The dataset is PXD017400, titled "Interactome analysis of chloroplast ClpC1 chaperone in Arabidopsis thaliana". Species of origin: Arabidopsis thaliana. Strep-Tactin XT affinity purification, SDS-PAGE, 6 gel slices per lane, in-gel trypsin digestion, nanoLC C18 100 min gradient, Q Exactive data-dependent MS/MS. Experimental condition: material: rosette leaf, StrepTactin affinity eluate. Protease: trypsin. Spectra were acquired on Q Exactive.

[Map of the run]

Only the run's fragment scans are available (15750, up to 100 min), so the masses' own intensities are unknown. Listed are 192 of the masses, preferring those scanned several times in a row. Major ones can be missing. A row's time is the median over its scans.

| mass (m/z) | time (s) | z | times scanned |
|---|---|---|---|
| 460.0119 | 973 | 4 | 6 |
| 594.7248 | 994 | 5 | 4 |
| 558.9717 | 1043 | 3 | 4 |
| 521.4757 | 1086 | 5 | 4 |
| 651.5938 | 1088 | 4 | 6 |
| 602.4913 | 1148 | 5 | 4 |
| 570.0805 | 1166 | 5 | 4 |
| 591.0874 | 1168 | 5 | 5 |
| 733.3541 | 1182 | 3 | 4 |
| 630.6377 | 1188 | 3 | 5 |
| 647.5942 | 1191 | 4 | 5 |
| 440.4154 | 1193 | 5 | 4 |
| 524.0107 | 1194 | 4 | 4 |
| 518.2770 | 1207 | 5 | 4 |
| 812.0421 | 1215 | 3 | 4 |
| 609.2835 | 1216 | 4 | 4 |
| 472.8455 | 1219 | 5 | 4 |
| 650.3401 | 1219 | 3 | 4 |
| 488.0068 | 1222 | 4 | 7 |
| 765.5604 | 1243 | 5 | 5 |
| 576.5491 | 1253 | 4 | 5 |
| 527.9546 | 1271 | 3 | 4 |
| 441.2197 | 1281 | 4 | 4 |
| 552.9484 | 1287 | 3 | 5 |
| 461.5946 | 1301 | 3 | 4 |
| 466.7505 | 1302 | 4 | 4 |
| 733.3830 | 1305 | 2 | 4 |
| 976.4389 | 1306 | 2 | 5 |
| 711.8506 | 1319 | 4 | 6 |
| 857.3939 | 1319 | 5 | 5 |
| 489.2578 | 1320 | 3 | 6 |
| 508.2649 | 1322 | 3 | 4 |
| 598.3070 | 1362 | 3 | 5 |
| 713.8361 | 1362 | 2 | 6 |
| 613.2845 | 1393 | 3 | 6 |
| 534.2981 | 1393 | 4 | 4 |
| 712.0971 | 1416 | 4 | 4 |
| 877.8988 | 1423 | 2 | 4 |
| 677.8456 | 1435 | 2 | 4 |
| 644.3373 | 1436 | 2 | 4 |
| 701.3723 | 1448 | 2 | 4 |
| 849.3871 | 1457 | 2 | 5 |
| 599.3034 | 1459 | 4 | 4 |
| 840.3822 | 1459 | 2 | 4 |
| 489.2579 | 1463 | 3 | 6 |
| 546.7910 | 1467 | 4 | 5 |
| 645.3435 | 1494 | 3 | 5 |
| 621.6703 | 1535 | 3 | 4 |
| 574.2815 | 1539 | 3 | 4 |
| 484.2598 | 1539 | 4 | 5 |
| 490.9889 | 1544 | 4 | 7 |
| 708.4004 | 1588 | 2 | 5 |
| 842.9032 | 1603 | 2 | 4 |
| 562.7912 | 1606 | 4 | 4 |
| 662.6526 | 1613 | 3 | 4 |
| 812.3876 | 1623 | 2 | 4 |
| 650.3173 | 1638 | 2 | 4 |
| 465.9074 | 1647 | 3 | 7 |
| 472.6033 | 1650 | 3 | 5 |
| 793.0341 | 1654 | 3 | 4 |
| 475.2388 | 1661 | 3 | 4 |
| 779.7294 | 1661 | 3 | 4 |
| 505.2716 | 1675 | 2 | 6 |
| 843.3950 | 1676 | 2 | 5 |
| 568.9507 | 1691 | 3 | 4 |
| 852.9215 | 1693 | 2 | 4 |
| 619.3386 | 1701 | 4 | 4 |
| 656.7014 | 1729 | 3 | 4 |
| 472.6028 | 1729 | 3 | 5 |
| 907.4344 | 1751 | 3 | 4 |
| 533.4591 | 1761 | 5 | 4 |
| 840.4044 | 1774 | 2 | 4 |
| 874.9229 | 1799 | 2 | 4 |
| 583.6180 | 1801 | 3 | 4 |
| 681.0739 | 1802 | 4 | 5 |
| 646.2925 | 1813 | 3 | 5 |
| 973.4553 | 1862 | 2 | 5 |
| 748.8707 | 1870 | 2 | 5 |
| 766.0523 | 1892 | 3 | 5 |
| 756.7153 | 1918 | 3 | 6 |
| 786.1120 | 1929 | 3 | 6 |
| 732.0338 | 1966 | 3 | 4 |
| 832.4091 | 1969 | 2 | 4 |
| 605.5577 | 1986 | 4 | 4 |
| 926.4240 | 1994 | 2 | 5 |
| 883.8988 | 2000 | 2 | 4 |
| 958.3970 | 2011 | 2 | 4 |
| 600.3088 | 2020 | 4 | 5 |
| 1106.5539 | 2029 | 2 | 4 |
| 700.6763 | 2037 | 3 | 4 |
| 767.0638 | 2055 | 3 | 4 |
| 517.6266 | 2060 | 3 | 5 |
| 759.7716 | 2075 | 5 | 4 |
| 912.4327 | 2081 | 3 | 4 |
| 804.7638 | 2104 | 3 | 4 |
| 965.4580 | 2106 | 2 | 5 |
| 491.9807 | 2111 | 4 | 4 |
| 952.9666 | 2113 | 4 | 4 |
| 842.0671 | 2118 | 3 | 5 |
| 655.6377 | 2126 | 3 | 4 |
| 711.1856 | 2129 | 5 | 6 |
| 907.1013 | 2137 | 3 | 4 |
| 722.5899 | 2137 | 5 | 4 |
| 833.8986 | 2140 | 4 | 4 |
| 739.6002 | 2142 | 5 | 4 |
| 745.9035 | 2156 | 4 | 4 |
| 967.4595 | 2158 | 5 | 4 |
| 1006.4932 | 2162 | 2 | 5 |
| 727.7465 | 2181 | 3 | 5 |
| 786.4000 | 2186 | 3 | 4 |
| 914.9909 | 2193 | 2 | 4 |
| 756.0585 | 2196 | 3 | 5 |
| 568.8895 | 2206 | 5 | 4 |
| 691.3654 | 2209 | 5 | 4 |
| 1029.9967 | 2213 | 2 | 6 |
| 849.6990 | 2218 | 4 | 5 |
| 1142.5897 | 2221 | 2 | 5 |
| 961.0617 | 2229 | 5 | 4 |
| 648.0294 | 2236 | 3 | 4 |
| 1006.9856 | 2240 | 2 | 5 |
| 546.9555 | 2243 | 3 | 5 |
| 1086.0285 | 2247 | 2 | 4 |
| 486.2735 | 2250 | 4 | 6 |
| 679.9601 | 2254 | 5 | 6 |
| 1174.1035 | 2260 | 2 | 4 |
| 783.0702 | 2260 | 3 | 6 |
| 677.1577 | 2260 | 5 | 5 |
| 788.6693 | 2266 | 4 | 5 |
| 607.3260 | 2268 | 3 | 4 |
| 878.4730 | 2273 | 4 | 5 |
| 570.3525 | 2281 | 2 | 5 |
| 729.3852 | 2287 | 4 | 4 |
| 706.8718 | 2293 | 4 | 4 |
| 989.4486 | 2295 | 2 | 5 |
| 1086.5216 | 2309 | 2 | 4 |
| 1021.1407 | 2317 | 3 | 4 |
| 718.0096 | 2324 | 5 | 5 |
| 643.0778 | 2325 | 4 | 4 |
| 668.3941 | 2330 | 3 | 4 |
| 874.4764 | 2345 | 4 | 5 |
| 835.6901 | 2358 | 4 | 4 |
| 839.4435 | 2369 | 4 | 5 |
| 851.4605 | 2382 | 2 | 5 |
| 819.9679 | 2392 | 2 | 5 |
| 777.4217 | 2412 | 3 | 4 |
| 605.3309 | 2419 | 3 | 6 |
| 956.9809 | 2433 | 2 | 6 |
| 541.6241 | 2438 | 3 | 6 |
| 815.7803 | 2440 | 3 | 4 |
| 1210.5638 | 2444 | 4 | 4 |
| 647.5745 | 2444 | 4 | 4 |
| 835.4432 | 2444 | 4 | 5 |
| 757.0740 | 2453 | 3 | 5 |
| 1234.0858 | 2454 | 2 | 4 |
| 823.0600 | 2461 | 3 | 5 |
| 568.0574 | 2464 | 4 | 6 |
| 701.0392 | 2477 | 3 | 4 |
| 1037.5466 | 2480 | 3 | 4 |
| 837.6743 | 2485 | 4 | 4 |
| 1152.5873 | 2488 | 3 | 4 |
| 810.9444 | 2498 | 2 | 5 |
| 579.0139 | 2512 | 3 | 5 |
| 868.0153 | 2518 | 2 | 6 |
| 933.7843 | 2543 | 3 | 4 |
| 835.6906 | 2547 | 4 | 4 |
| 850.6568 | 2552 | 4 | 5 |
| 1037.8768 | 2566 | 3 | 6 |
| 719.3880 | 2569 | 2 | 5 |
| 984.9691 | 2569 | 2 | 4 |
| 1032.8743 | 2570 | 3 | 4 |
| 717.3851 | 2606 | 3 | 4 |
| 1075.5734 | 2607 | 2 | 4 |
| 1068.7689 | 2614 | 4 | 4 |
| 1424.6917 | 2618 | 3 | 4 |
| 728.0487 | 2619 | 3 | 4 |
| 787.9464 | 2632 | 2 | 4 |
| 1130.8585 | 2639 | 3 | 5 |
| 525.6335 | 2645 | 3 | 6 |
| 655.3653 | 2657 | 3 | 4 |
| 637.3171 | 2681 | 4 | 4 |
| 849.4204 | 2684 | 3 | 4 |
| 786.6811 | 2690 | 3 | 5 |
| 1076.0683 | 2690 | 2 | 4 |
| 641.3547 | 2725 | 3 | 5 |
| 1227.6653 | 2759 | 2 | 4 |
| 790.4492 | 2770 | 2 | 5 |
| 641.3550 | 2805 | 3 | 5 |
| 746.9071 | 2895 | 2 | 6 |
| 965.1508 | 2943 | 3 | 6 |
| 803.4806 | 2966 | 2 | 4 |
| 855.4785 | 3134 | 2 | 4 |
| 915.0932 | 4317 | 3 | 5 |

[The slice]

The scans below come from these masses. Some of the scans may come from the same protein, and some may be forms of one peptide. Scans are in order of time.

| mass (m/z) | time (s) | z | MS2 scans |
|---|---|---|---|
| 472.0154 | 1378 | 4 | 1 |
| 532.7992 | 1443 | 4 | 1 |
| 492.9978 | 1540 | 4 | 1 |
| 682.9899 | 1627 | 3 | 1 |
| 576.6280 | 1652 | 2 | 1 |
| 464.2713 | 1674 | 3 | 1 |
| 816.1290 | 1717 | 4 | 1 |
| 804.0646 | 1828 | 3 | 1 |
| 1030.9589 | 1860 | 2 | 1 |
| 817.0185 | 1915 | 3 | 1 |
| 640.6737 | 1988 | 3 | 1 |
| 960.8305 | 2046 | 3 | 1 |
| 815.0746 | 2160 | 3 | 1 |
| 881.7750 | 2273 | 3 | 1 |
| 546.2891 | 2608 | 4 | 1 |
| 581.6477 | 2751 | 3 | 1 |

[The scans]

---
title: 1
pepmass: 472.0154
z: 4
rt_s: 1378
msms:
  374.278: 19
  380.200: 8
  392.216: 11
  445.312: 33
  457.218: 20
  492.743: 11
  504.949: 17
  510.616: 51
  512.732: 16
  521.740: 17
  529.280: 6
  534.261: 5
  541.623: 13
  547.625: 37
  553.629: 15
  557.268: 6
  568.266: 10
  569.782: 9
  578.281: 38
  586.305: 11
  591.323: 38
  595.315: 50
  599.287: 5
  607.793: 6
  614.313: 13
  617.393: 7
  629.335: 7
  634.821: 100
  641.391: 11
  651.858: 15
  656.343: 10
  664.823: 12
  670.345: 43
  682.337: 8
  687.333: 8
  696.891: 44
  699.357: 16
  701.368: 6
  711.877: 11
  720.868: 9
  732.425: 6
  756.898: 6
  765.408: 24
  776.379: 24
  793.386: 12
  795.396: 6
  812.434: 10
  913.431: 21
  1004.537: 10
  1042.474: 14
Fragment ions: y3 at 374.278, y4 at 445.312, y13^3 at 510.616, y14^3 at 553.629, y15^3 at 591.323, y6 at 617.393, b10^2 at 634.821, b5 at 656.343, b11^2 at 670.345, y12^2 at 696.891, b12^2 at 720.868, y7 at 732.425, y13-NH3^2 at 756.898, y13^2 at 765.408, b6 at 812.434
Ranked matches:
1. ILEHYRPPFDATAVKK (confidence 99%)
Protein: Glutamyl-tRNA(Gln) amidotransferase subunit A, chloroplastic/mitochondrial (GATA, Q9LI77)

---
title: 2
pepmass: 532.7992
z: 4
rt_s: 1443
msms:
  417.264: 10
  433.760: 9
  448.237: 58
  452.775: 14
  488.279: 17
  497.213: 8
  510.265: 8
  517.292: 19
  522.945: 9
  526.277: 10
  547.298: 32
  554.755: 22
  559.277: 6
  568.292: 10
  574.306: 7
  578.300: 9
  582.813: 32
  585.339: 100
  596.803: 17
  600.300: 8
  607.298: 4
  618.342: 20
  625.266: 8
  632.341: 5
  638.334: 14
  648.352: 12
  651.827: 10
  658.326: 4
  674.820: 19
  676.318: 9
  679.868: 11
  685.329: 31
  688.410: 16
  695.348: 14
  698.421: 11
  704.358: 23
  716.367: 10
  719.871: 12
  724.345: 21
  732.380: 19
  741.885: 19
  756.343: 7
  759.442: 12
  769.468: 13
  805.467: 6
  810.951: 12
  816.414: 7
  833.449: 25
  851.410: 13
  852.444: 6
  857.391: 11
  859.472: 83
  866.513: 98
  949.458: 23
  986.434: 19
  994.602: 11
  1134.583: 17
Fragment ions: y8^2 at 433.760, y4 at 488.279, internal PHFD at 497.213, b10-NH3^2 at 559.277, y5 at 585.339, internal PQPHF at 607.298, y17^3 at 648.352, y6 at 698.421, internal PHFDQV at 724.345, y7 at 769.468, y14^2 at 810.951, y15^2 at 859.472, y8 at 866.513, y9 at 994.602, b10 at 1134.583
Ranked matches:
1. GKPQPHFDQVKPALPALER (confidence 99%)
Protein: Importin subunit alpha-1 (IMPA1, Q96321)

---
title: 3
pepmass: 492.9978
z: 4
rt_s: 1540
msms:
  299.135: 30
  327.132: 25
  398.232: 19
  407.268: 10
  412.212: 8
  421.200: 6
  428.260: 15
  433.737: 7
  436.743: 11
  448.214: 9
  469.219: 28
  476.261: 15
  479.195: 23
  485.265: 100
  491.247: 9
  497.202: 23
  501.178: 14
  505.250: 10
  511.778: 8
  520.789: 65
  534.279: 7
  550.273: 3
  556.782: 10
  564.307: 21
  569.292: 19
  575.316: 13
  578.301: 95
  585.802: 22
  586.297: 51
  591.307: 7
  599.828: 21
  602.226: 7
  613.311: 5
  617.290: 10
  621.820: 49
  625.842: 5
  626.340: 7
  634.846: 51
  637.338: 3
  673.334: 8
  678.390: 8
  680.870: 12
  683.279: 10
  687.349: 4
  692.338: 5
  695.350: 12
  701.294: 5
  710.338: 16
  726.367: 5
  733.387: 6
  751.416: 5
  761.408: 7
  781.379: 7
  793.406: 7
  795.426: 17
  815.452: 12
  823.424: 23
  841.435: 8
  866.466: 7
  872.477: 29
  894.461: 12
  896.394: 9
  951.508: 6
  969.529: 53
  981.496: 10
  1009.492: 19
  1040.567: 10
Fragment ions: a2 at 299.135, b2 at 327.132, y3 at 407.268, y7^2 at 436.743, y8-H2O^2 at 476.261, y8^2 at 485.265, b3 at 501.178, y9-H2O^2 at 511.778, y9^2 at 520.789, y10-H2O^2 at 569.292, y10^2 at 578.301, b4 at 602.226, y11-H2O^2 at 625.842, y11-NH3^2 at 626.340, y11^2 at 634.846, y5 at 678.390, b5-H2O at 683.279, b5 at 701.294, internal PGHRDF at 710.338, y6 at 815.452, y7 at 872.477, y15-H2O^2 at 894.461, y8-H2O at 951.508, y8 at 969.529, y9 at 1040.567
Ranked matches:
1. YYC[Propionamide]TVIDAPGHRDFIK (confidence 90%)
Protein: Elongation factor 1-alpha 1 (A1, P0DH99)

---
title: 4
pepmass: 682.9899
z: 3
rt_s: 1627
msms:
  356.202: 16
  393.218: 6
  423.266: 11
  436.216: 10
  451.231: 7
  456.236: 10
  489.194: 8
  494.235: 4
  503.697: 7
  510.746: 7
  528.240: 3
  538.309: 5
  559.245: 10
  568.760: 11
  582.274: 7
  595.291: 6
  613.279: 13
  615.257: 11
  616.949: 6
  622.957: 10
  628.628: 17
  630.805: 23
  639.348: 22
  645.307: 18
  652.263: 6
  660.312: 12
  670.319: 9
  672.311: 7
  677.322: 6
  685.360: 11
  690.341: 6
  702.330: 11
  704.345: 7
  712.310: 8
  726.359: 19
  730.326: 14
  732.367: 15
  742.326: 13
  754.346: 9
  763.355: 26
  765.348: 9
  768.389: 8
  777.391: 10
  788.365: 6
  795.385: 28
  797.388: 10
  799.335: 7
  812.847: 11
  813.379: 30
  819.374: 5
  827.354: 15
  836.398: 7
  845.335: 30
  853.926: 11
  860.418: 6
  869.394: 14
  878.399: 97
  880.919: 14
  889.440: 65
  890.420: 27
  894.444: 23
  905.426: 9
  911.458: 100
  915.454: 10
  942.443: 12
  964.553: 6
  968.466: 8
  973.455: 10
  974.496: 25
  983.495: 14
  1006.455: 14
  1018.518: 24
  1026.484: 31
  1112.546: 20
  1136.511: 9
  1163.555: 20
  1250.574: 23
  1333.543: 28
Fragment ions: b3 at 393.218, y3 at 423.266, y7^2 at 456.236, b9^2 at 568.760, y9^2 at 582.274, internal PEFDY at 652.263, parent-NH3^3 at 677.322, y5 at 685.360, y12-H2O^2 at 754.346, y12^2 at 763.355, internal PEFDYL at 765.348, b6 at 797.388, b13^2 at 812.847, y13-NH3^2 at 819.374, y14-H2O^2 at 869.394, y14^2 at 878.399, y7-NH3 at 894.444, y7 at 911.458, y15^2 at 942.443, y8 at 1026.484, b9 at 1136.511, y9 at 1163.555, y10 at 1250.574
Ranked matches:
1. YKTEFQSHDPEFDYLK (confidence 99%)
Protein: Serine/threonine protein phosphatase 2A 55 kDa regulatory subunit B alpha isoform (PP2AB1, Q38821)

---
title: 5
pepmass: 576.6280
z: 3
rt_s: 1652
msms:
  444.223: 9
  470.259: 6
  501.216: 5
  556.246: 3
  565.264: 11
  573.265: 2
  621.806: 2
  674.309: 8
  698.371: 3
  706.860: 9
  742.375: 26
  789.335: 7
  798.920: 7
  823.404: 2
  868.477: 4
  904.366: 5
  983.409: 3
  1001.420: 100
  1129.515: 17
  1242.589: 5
Fragment ions: y4 at 444.223, y9^2 at 501.216, y5-NH3 at 556.246, y10^2 at 565.264, y5 at 573.265, y11^2 at 621.806, y6 at 674.309, y13^2 at 706.860, y14^2 at 742.375, y7 at 789.335, y15^2 at 798.920, y8 at 904.366, y9-H2O at 983.409, y9 at 1001.420, y10 at 1129.515, y11 at 1242.589
Ranked matches:
1. MLAGLLKPDDTEGPDR (confidence 99%)
Protein: ABC transporter E family member 2 (ABCE2, Q8LPJ4)

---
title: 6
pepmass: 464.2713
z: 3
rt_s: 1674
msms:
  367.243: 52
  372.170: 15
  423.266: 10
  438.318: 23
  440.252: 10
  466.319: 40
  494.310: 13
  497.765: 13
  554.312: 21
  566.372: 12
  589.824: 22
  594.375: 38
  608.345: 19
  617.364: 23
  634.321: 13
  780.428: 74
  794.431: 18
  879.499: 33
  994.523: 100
Fragment ions: y7^2 at 440.252, y8^2 at 497.765, y9^2 at 554.312, y10^2 at 589.824, y5 at 617.364, y6 at 780.428, y7 at 879.499, y8 at 994.523
Ranked matches:
1. VLALDVYNDKIK (confidence 99%)
Protein: UDP-D-apiose/UDP-D-xylose synthase 1 (AXS1, Q9ZUY6) (or a close relative)

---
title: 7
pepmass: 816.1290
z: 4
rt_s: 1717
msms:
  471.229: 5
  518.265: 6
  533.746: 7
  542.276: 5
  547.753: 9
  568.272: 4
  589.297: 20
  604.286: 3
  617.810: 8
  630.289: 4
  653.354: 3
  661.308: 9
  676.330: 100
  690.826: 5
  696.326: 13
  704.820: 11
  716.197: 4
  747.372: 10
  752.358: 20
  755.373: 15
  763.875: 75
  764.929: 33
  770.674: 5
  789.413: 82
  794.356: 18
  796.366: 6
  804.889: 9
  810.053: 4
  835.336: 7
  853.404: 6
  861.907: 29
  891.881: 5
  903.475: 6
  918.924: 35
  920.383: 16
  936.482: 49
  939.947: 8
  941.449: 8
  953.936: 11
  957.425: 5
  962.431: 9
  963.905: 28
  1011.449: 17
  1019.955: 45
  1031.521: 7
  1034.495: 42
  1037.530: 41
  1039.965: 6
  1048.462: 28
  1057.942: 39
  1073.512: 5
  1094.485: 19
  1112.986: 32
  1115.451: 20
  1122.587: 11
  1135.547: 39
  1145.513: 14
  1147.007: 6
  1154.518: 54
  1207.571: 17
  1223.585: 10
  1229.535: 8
Fragment ions: b4 at 471.229, y4 at 518.265, b5 at 542.276, b9^2 at 547.753, y5 at 589.297, b10^2 at 604.286, b11^2 at 661.308, y6 at 676.330, b12^2 at 704.820, b13-H2O^2 at 752.358, y7 at 789.413, b7 at 794.356, b14-NH3^2 at 796.366, b14^2 at 804.889, b15-NH3^2 at 853.404, b15^2 at 861.907, b16^2 at 918.924, y8 at 936.482, b17-NH3^2 at 953.936, b8 at 957.425, b17^2 at 962.431, b18-NH3^2 at 1011.449, b18^2 at 1019.955, y9 at 1037.530, b19-NH3^2 at 1039.965, b19^2 at 1048.462, b9 at 1094.485, b20^2 at 1112.986, b21-H2O^2 at 1154.518, b10 at 1207.571, y11 at 1223.585
Ranked matches:
1. VYAHAHDYHINSISNNSDGETFISADDLR (confidence 99%)
Protein: Serine/threonine protein phosphatase 2A 55 kDa regulatory subunit B alpha isoform (PP2AB1, Q38821)

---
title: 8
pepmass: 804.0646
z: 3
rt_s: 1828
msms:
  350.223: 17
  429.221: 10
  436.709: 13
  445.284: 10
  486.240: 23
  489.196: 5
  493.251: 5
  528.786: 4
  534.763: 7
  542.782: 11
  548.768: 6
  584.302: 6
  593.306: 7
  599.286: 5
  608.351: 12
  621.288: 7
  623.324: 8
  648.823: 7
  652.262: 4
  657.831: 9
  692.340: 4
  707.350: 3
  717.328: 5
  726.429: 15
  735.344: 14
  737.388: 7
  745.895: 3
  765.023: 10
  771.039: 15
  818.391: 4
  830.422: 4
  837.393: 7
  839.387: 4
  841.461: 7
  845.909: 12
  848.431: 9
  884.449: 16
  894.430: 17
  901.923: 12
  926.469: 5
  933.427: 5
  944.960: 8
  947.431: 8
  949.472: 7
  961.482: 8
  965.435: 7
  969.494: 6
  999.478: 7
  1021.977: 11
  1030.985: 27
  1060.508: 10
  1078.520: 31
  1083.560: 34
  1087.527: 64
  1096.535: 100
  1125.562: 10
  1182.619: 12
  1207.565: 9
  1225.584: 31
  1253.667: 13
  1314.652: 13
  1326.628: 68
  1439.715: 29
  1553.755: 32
Fragment ions: b3 at 350.223, b8^2 at 429.221, y4 at 445.284, b9^2 at 486.240, internal EPDF at 489.196, b10^2 at 542.782, y9^2 at 548.768, b11-H2O^2 at 584.302, b11^2 at 593.306, y5 at 608.351, b6 at 623.324, b12-H2O^2 at 648.823, internal PDFEY at 652.262, b12^2 at 657.831, internal PHNLTE at 692.340, y6 at 737.388, y20^3 at 771.039, b15^2 at 837.393, y14^2 at 845.909, y7 at 884.449, y15^2 at 894.430, b16^2 at 901.923, y16^2 at 944.960, y8 at 999.478, y18-H2O^2 at 1021.977, y18^2 at 1030.985, y9-H2O at 1078.520, y19^2 at 1087.527, y9 at 1096.535, y10-H2O at 1207.565, y10 at 1225.584, b12 at 1314.652, y11 at 1326.628, y12 at 1439.715, y13 at 1553.755
Ranked matches:
1. VHLGDTPHNLTEPDFEYLGQK (confidence 99%)
Protein: Protein SUPPRESSOR OF K(+) TRANSPORT GROWTH DEFECT 1 (SKD1, Q9ZNT0)

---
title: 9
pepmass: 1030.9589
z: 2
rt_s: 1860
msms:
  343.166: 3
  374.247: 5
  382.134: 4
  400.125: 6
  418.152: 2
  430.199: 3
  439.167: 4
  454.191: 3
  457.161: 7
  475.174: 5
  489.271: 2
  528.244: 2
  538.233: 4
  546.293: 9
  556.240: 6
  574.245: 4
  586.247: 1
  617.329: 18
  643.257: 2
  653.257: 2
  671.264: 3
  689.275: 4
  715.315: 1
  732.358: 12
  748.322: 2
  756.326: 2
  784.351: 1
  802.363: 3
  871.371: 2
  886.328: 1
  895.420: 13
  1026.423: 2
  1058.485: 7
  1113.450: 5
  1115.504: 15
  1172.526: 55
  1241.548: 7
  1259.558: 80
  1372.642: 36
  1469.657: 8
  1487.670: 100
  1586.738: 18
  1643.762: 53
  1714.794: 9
Fragment ions: y3 at 374.247, b5 at 418.152, b6 at 475.174, y4 at 489.271, y5 at 546.293, b7-H2O at 556.240, b7 at 574.245, y6 at 617.329, b8-H2O at 671.264, b8 at 689.275, y7 at 732.358, b9-H2O at 784.351, b9 at 802.363, b10-H2O at 871.371, y8 at 895.420, y9 at 1058.485, y10 at 1115.504, y11 at 1172.526, y12-H2O at 1241.548, y12 at 1259.558, y13 at 1372.642, y14-H2O at 1469.657, y14 at 1487.670, y15 at 1586.738, y16 at 1643.762, y17 at 1714.794
Ranked matches:
1. DGSSAGVDLSGGYYDAGDNIK (confidence 99%)
Protein: Endoglucanase 8 (CEL1, Q9CAC1)

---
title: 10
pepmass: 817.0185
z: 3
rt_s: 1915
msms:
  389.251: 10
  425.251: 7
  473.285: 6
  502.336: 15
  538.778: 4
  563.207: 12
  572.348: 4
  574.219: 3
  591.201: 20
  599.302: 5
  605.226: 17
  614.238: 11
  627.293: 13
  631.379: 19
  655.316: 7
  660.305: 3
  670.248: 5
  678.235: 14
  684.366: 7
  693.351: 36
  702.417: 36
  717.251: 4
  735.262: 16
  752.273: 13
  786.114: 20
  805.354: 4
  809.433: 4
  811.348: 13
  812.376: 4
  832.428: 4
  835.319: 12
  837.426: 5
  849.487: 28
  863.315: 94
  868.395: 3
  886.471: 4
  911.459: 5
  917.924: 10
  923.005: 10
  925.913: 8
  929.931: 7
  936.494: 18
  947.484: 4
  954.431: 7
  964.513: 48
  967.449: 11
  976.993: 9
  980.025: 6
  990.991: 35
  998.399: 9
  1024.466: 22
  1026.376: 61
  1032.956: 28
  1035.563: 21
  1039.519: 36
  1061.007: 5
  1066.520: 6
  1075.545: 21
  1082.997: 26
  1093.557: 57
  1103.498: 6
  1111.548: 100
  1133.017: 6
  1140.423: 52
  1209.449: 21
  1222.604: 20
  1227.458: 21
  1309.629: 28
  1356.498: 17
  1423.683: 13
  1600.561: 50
Fragment ions: y3 at 389.251, y7^2 at 425.251, y4 at 502.336, a4 at 563.207, b4 at 591.201, b10-H2O^2 at 605.226, b10^2 at 614.238, y5 at 631.379, y11^2 at 655.316, b11-NH3^2 at 670.248, b5 at 678.235, y6 at 702.417, b6-H2O at 717.251, b6 at 735.262, parent-NH3^3 at 811.348, a7 at 835.319, y7 at 849.487, b7 at 863.315, y16^2 at 929.931, y8-NH3 at 947.484, y8 at 964.513, b8 at 1026.376, y9-H2O at 1075.545, y9 at 1093.557, b9 at 1140.423, b10-H2O at 1209.449, y10 at 1222.604, b10 at 1227.458, y11 at 1309.629, b11 at 1356.498, y12 at 1423.683, b13 at 1600.561
Ranked matches:
1. C[Pyro-carbamidomethyl]FYHSGQYNSEEDFAELNKK (confidence 70%)
2. anything else (confidence 30%)
Protein: Glucose-6-phosphate 1-dehydrogenase 1, chloroplastic (G6PD1, Q43727), if the peptide is right

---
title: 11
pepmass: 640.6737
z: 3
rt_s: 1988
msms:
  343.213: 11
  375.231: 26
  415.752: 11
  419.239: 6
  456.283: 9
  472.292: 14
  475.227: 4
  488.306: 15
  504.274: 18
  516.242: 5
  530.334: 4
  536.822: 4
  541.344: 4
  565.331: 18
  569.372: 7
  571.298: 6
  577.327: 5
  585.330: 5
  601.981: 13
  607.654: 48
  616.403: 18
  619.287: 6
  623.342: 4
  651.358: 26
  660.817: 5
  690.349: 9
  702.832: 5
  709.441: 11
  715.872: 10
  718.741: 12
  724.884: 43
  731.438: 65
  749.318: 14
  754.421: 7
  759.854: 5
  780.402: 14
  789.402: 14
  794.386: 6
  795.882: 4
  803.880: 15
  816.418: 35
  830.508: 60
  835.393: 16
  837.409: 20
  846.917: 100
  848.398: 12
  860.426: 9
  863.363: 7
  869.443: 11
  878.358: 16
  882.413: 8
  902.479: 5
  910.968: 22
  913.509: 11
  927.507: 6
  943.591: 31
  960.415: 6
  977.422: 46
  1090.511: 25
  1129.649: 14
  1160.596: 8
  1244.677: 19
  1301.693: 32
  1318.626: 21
Fragment ions: y3 at 375.231, y7^2 at 415.752, internal LVDK at 456.283, y8^2 at 472.292, y4 at 488.306, y9^2 at 536.822, y10^2 at 565.331, y5 at 616.403, y12^2 at 651.358, y13-H2O^2 at 715.872, y13^2 at 724.884, y6 at 731.438, y14-H2O^2 at 780.402, y14^2 at 789.402, y7 at 830.508, y15^2 at 846.917, y16^2 at 910.968, y8 at 943.591, b9 at 977.422, b10 at 1090.511, y10 at 1129.649, y11 at 1244.677, y12 at 1301.693
Ranked matches:
1. VKDEFGDGELVDKILDK (confidence 99%)
Protein: 6-phosphogluconate dehydrogenase, decarboxylating 1, chloroplastic (PGD1, Q9SH69)

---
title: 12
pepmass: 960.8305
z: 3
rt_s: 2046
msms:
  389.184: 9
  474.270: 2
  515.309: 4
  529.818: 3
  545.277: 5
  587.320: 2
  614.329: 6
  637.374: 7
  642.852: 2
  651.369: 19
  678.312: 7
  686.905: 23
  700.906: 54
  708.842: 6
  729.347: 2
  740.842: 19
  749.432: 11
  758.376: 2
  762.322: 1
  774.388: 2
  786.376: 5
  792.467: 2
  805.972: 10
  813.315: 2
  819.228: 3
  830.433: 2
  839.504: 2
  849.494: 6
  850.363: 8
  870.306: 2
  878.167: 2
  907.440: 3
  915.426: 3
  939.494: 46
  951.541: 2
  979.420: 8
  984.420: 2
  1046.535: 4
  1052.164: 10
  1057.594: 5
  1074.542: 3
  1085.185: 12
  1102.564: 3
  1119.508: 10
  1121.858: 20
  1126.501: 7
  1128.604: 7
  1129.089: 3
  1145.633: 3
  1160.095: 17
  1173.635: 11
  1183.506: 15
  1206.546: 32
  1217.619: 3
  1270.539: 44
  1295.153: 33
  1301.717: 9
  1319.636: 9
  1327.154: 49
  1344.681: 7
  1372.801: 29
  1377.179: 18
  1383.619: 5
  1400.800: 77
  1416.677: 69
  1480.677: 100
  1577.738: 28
Fragment ions: b5-NH3 at 545.277, y5-CH4SO at 614.329, b11-NH3^2 at 642.852, b11^2 at 651.369, b12^2 at 700.906, y13-CH4SO^2 at 708.842, y13^2 at 740.842, b13^2 at 749.432, b7 at 774.388, y7-CH4SO at 786.376, b14^2 at 805.972, b15^2 at 849.494, y7 at 850.363, y8-CH4SO at 915.426, parent-CH4SO^3 at 939.494, b17^2 at 951.541, y8 at 979.420, b9 at 1057.594, y19-H2O^2 at 1102.564, y10-CH4SO at 1119.508, y9 at 1126.501, y20^2 at 1160.095, y10 at 1183.506, y11-CH4SO at 1206.546, y11 at 1270.539, y23-CH4SO^2 at 1295.153, b11 at 1301.717, y12-CH4SO at 1319.636, y23^2 at 1327.154, b24-H2O^2 at 1344.681, a12 at 1372.801, y12 at 1383.619, b12 at 1400.800, y13-CH4SO at 1416.677, y13 at 1480.677
Ranked matches:
1. KVGYNPDK[Trimethyl]IPFVPISGFEGDNM[Oxidation]IER (confidence 85%)
2. anything else (confidence 15%)
Protein: Elongation factor 1-alpha 1 (A1, P0DH99)

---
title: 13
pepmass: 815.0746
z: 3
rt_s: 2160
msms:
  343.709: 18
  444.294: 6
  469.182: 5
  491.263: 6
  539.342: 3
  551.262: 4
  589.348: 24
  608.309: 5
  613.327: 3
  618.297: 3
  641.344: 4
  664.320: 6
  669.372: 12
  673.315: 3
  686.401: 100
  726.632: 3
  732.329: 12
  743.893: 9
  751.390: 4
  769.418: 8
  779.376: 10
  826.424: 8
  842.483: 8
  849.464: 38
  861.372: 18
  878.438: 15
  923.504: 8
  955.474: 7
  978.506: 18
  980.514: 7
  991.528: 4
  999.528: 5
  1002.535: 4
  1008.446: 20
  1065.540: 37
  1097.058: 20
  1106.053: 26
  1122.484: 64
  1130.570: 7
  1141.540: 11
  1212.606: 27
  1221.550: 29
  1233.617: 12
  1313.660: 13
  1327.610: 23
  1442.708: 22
Fragment ions: y6^2 at 343.709, y5 at 589.348, y6-NH3 at 669.372, y6 at 686.401, y7 at 849.464, y8 at 978.506, y9 at 1065.540, y19-H2O^2 at 1097.058, y19^2 at 1106.053, b10 at 1130.570, y10 at 1212.606, y11 at 1313.660, y12 at 1442.708
Ranked matches:
1. MTPTKPM[Oxidation]VVETFSEYPPLGRF (confidence 80%)
2. M[Oxidation]TPTKPMVVETFSEYPPLGRF (confidence 10%)
These differ only in where the modification sits.
Protein: Elongation factor 1-alpha 1 (A1, P0DH99)

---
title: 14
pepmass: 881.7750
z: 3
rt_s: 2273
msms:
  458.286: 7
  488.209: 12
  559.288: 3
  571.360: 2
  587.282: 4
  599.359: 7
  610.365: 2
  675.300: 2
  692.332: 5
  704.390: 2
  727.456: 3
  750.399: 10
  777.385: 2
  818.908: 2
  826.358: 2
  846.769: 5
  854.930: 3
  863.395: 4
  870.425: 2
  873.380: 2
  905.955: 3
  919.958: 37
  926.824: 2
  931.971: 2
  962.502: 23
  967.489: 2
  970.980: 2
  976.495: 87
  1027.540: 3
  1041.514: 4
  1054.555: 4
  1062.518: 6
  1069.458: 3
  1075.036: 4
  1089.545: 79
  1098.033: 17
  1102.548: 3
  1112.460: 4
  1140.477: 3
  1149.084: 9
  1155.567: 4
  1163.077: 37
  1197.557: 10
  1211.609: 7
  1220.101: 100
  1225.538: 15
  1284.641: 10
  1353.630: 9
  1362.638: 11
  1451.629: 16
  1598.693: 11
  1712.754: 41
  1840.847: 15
Fragment ions: internal PEFNV at 587.282, b6 at 599.359, y6-NH3 at 675.300, y6 at 692.332, b7 at 727.456, b15^2 at 777.385, b17^2 at 919.958, b18-H2O^2 at 967.489, b18^2 at 976.495, b10 at 1054.555, b20^2 at 1089.545, y21-H2O^2 at 1155.567, b21^2 at 1163.077, b22^2 at 1220.101, b12 at 1284.641
Ranked matches:
1. MLAGLLKPDDTEGPDREIPEFNVS (confidence 90%)
Protein: ABC transporter E family member 2 (ABCE2, Q8LPJ4)

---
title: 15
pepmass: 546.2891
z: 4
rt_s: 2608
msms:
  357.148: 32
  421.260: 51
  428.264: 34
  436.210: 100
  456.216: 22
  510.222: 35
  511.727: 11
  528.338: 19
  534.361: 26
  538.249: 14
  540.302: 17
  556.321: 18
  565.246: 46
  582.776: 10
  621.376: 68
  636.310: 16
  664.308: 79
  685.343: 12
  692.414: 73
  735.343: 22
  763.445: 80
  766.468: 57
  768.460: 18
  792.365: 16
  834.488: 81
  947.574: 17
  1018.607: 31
Fragment ions: y3 at 421.260, b11^2 at 511.727, b12-H2O^2 at 538.249, b6 at 565.246, b13^2 at 582.776, y5 at 621.376, a7 at 636.310, b7 at 664.308, y6 at 692.414, b8 at 735.343, y7 at 763.445, b9 at 792.365, y8 at 834.488, y9 at 947.574, y10 at 1018.607
Ranked matches:
1. AHPGSDVAGETAAALAAASIVFR (confidence 99%)
Protein: Endoglucanase 8 (CEL1, Q9CAC1)

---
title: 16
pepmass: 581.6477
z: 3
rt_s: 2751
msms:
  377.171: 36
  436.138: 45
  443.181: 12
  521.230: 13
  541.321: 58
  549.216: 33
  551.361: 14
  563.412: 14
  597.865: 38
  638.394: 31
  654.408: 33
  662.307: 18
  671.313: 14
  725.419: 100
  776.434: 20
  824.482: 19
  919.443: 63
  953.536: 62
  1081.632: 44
Fragment ions: b3 at 436.138, a4 at 521.230, y9^2 at 541.321, b4 at 549.216, y4 at 551.361, y10^2 at 597.865, y5 at 638.394, y11^2 at 654.408, b5 at 662.307, y6 at 725.419, y13^2 at 776.434, y7 at 824.482, b7 at 919.443, y8 at 953.536, y9 at 1081.632
Ranked matches:
1. [Formyl]-YDEIIKEVSSYLKK (confidence 85%)
2. anything else (confidence 15%)
Protein: Elongation factor 1-alpha 1 (A1, P0DH99)

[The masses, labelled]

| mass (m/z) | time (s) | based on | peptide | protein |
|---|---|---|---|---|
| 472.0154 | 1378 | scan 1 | ILEHYRPPFDATAVKK | GATA |
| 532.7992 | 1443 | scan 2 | GKPQPHFDQVKPALPALER | IMPA1 |
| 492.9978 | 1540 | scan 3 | YYC[Propionamide]TVIDAPGHRDFIK | A1 |
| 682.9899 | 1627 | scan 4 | YKTEFQSHDPEFDYLK | PP2AB1 |
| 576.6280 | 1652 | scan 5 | MLAGLLKPDDTEGPDR | ABCE2 |
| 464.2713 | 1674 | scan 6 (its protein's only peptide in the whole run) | VLALDVYNDKIK | AXS1 (or a close relative) (rests on one peptide) |
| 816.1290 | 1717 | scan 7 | VYAHAHDYHINSISNNSDGETFISADDLR | PP2AB1 |
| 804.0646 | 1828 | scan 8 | VHLGDTPHNLTEPDFEYLGQK | SKD1 |
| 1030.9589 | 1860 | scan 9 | DGSSAGVDLSGGYYDAGDNIK | CEL1 |
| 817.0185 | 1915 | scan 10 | C[Pyro-carbamidomethyl]FYHSGQYNSEEDFAELNKK (uncertain) | G6PD1, if the peptide is right |
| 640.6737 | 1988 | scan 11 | VKDEFGDGELVDKILDK | PGD1 |
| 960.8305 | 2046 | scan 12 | KVGYNPDK[Trimethyl]IPFVPISGFEGDNM[Oxidation]IER | A1 |
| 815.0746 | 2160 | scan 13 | MTPTKPM[Oxidation]VVETFSEYPPLGRF (site uncertain) | A1 |
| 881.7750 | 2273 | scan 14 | MLAGLLKPDDTEGPDREIPEFNVS | ABCE2 |
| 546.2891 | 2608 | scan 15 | AHPGSDVAGETAAALAAASIVFR | CEL1 |
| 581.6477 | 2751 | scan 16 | [Formyl]-YDEIIKEVSSYLKK | A1 |

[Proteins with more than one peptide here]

- Scans 3, 12, 13 and 16: 4 peptides of Elongation factor 1-alpha 1 (A1, P0DH99). These scans cover residues 85-100, 167-204 and 392-412 of its 449 residues.
- Scans 4 and 7: 2 peptides of Serine/threonine protein phosphatase 2A 55 kDa regulatory subunit B alpha isoform (PP2AB1, Q38821). These scans cover residues 94-109 and 228-256 of its 513 residues.
- Scans 5 and 14: 2 peptides of ABC transporter E family member 2 (ABCE2, Q8LPJ4). These scans cover residues 393-416 of its 605 residues.
- Scans 9 and 15: 2 peptides of Endoglucanase 8 (CEL1, Q9CAC1). These scans cover residues 64-84 and 167-189 of its 492 residues.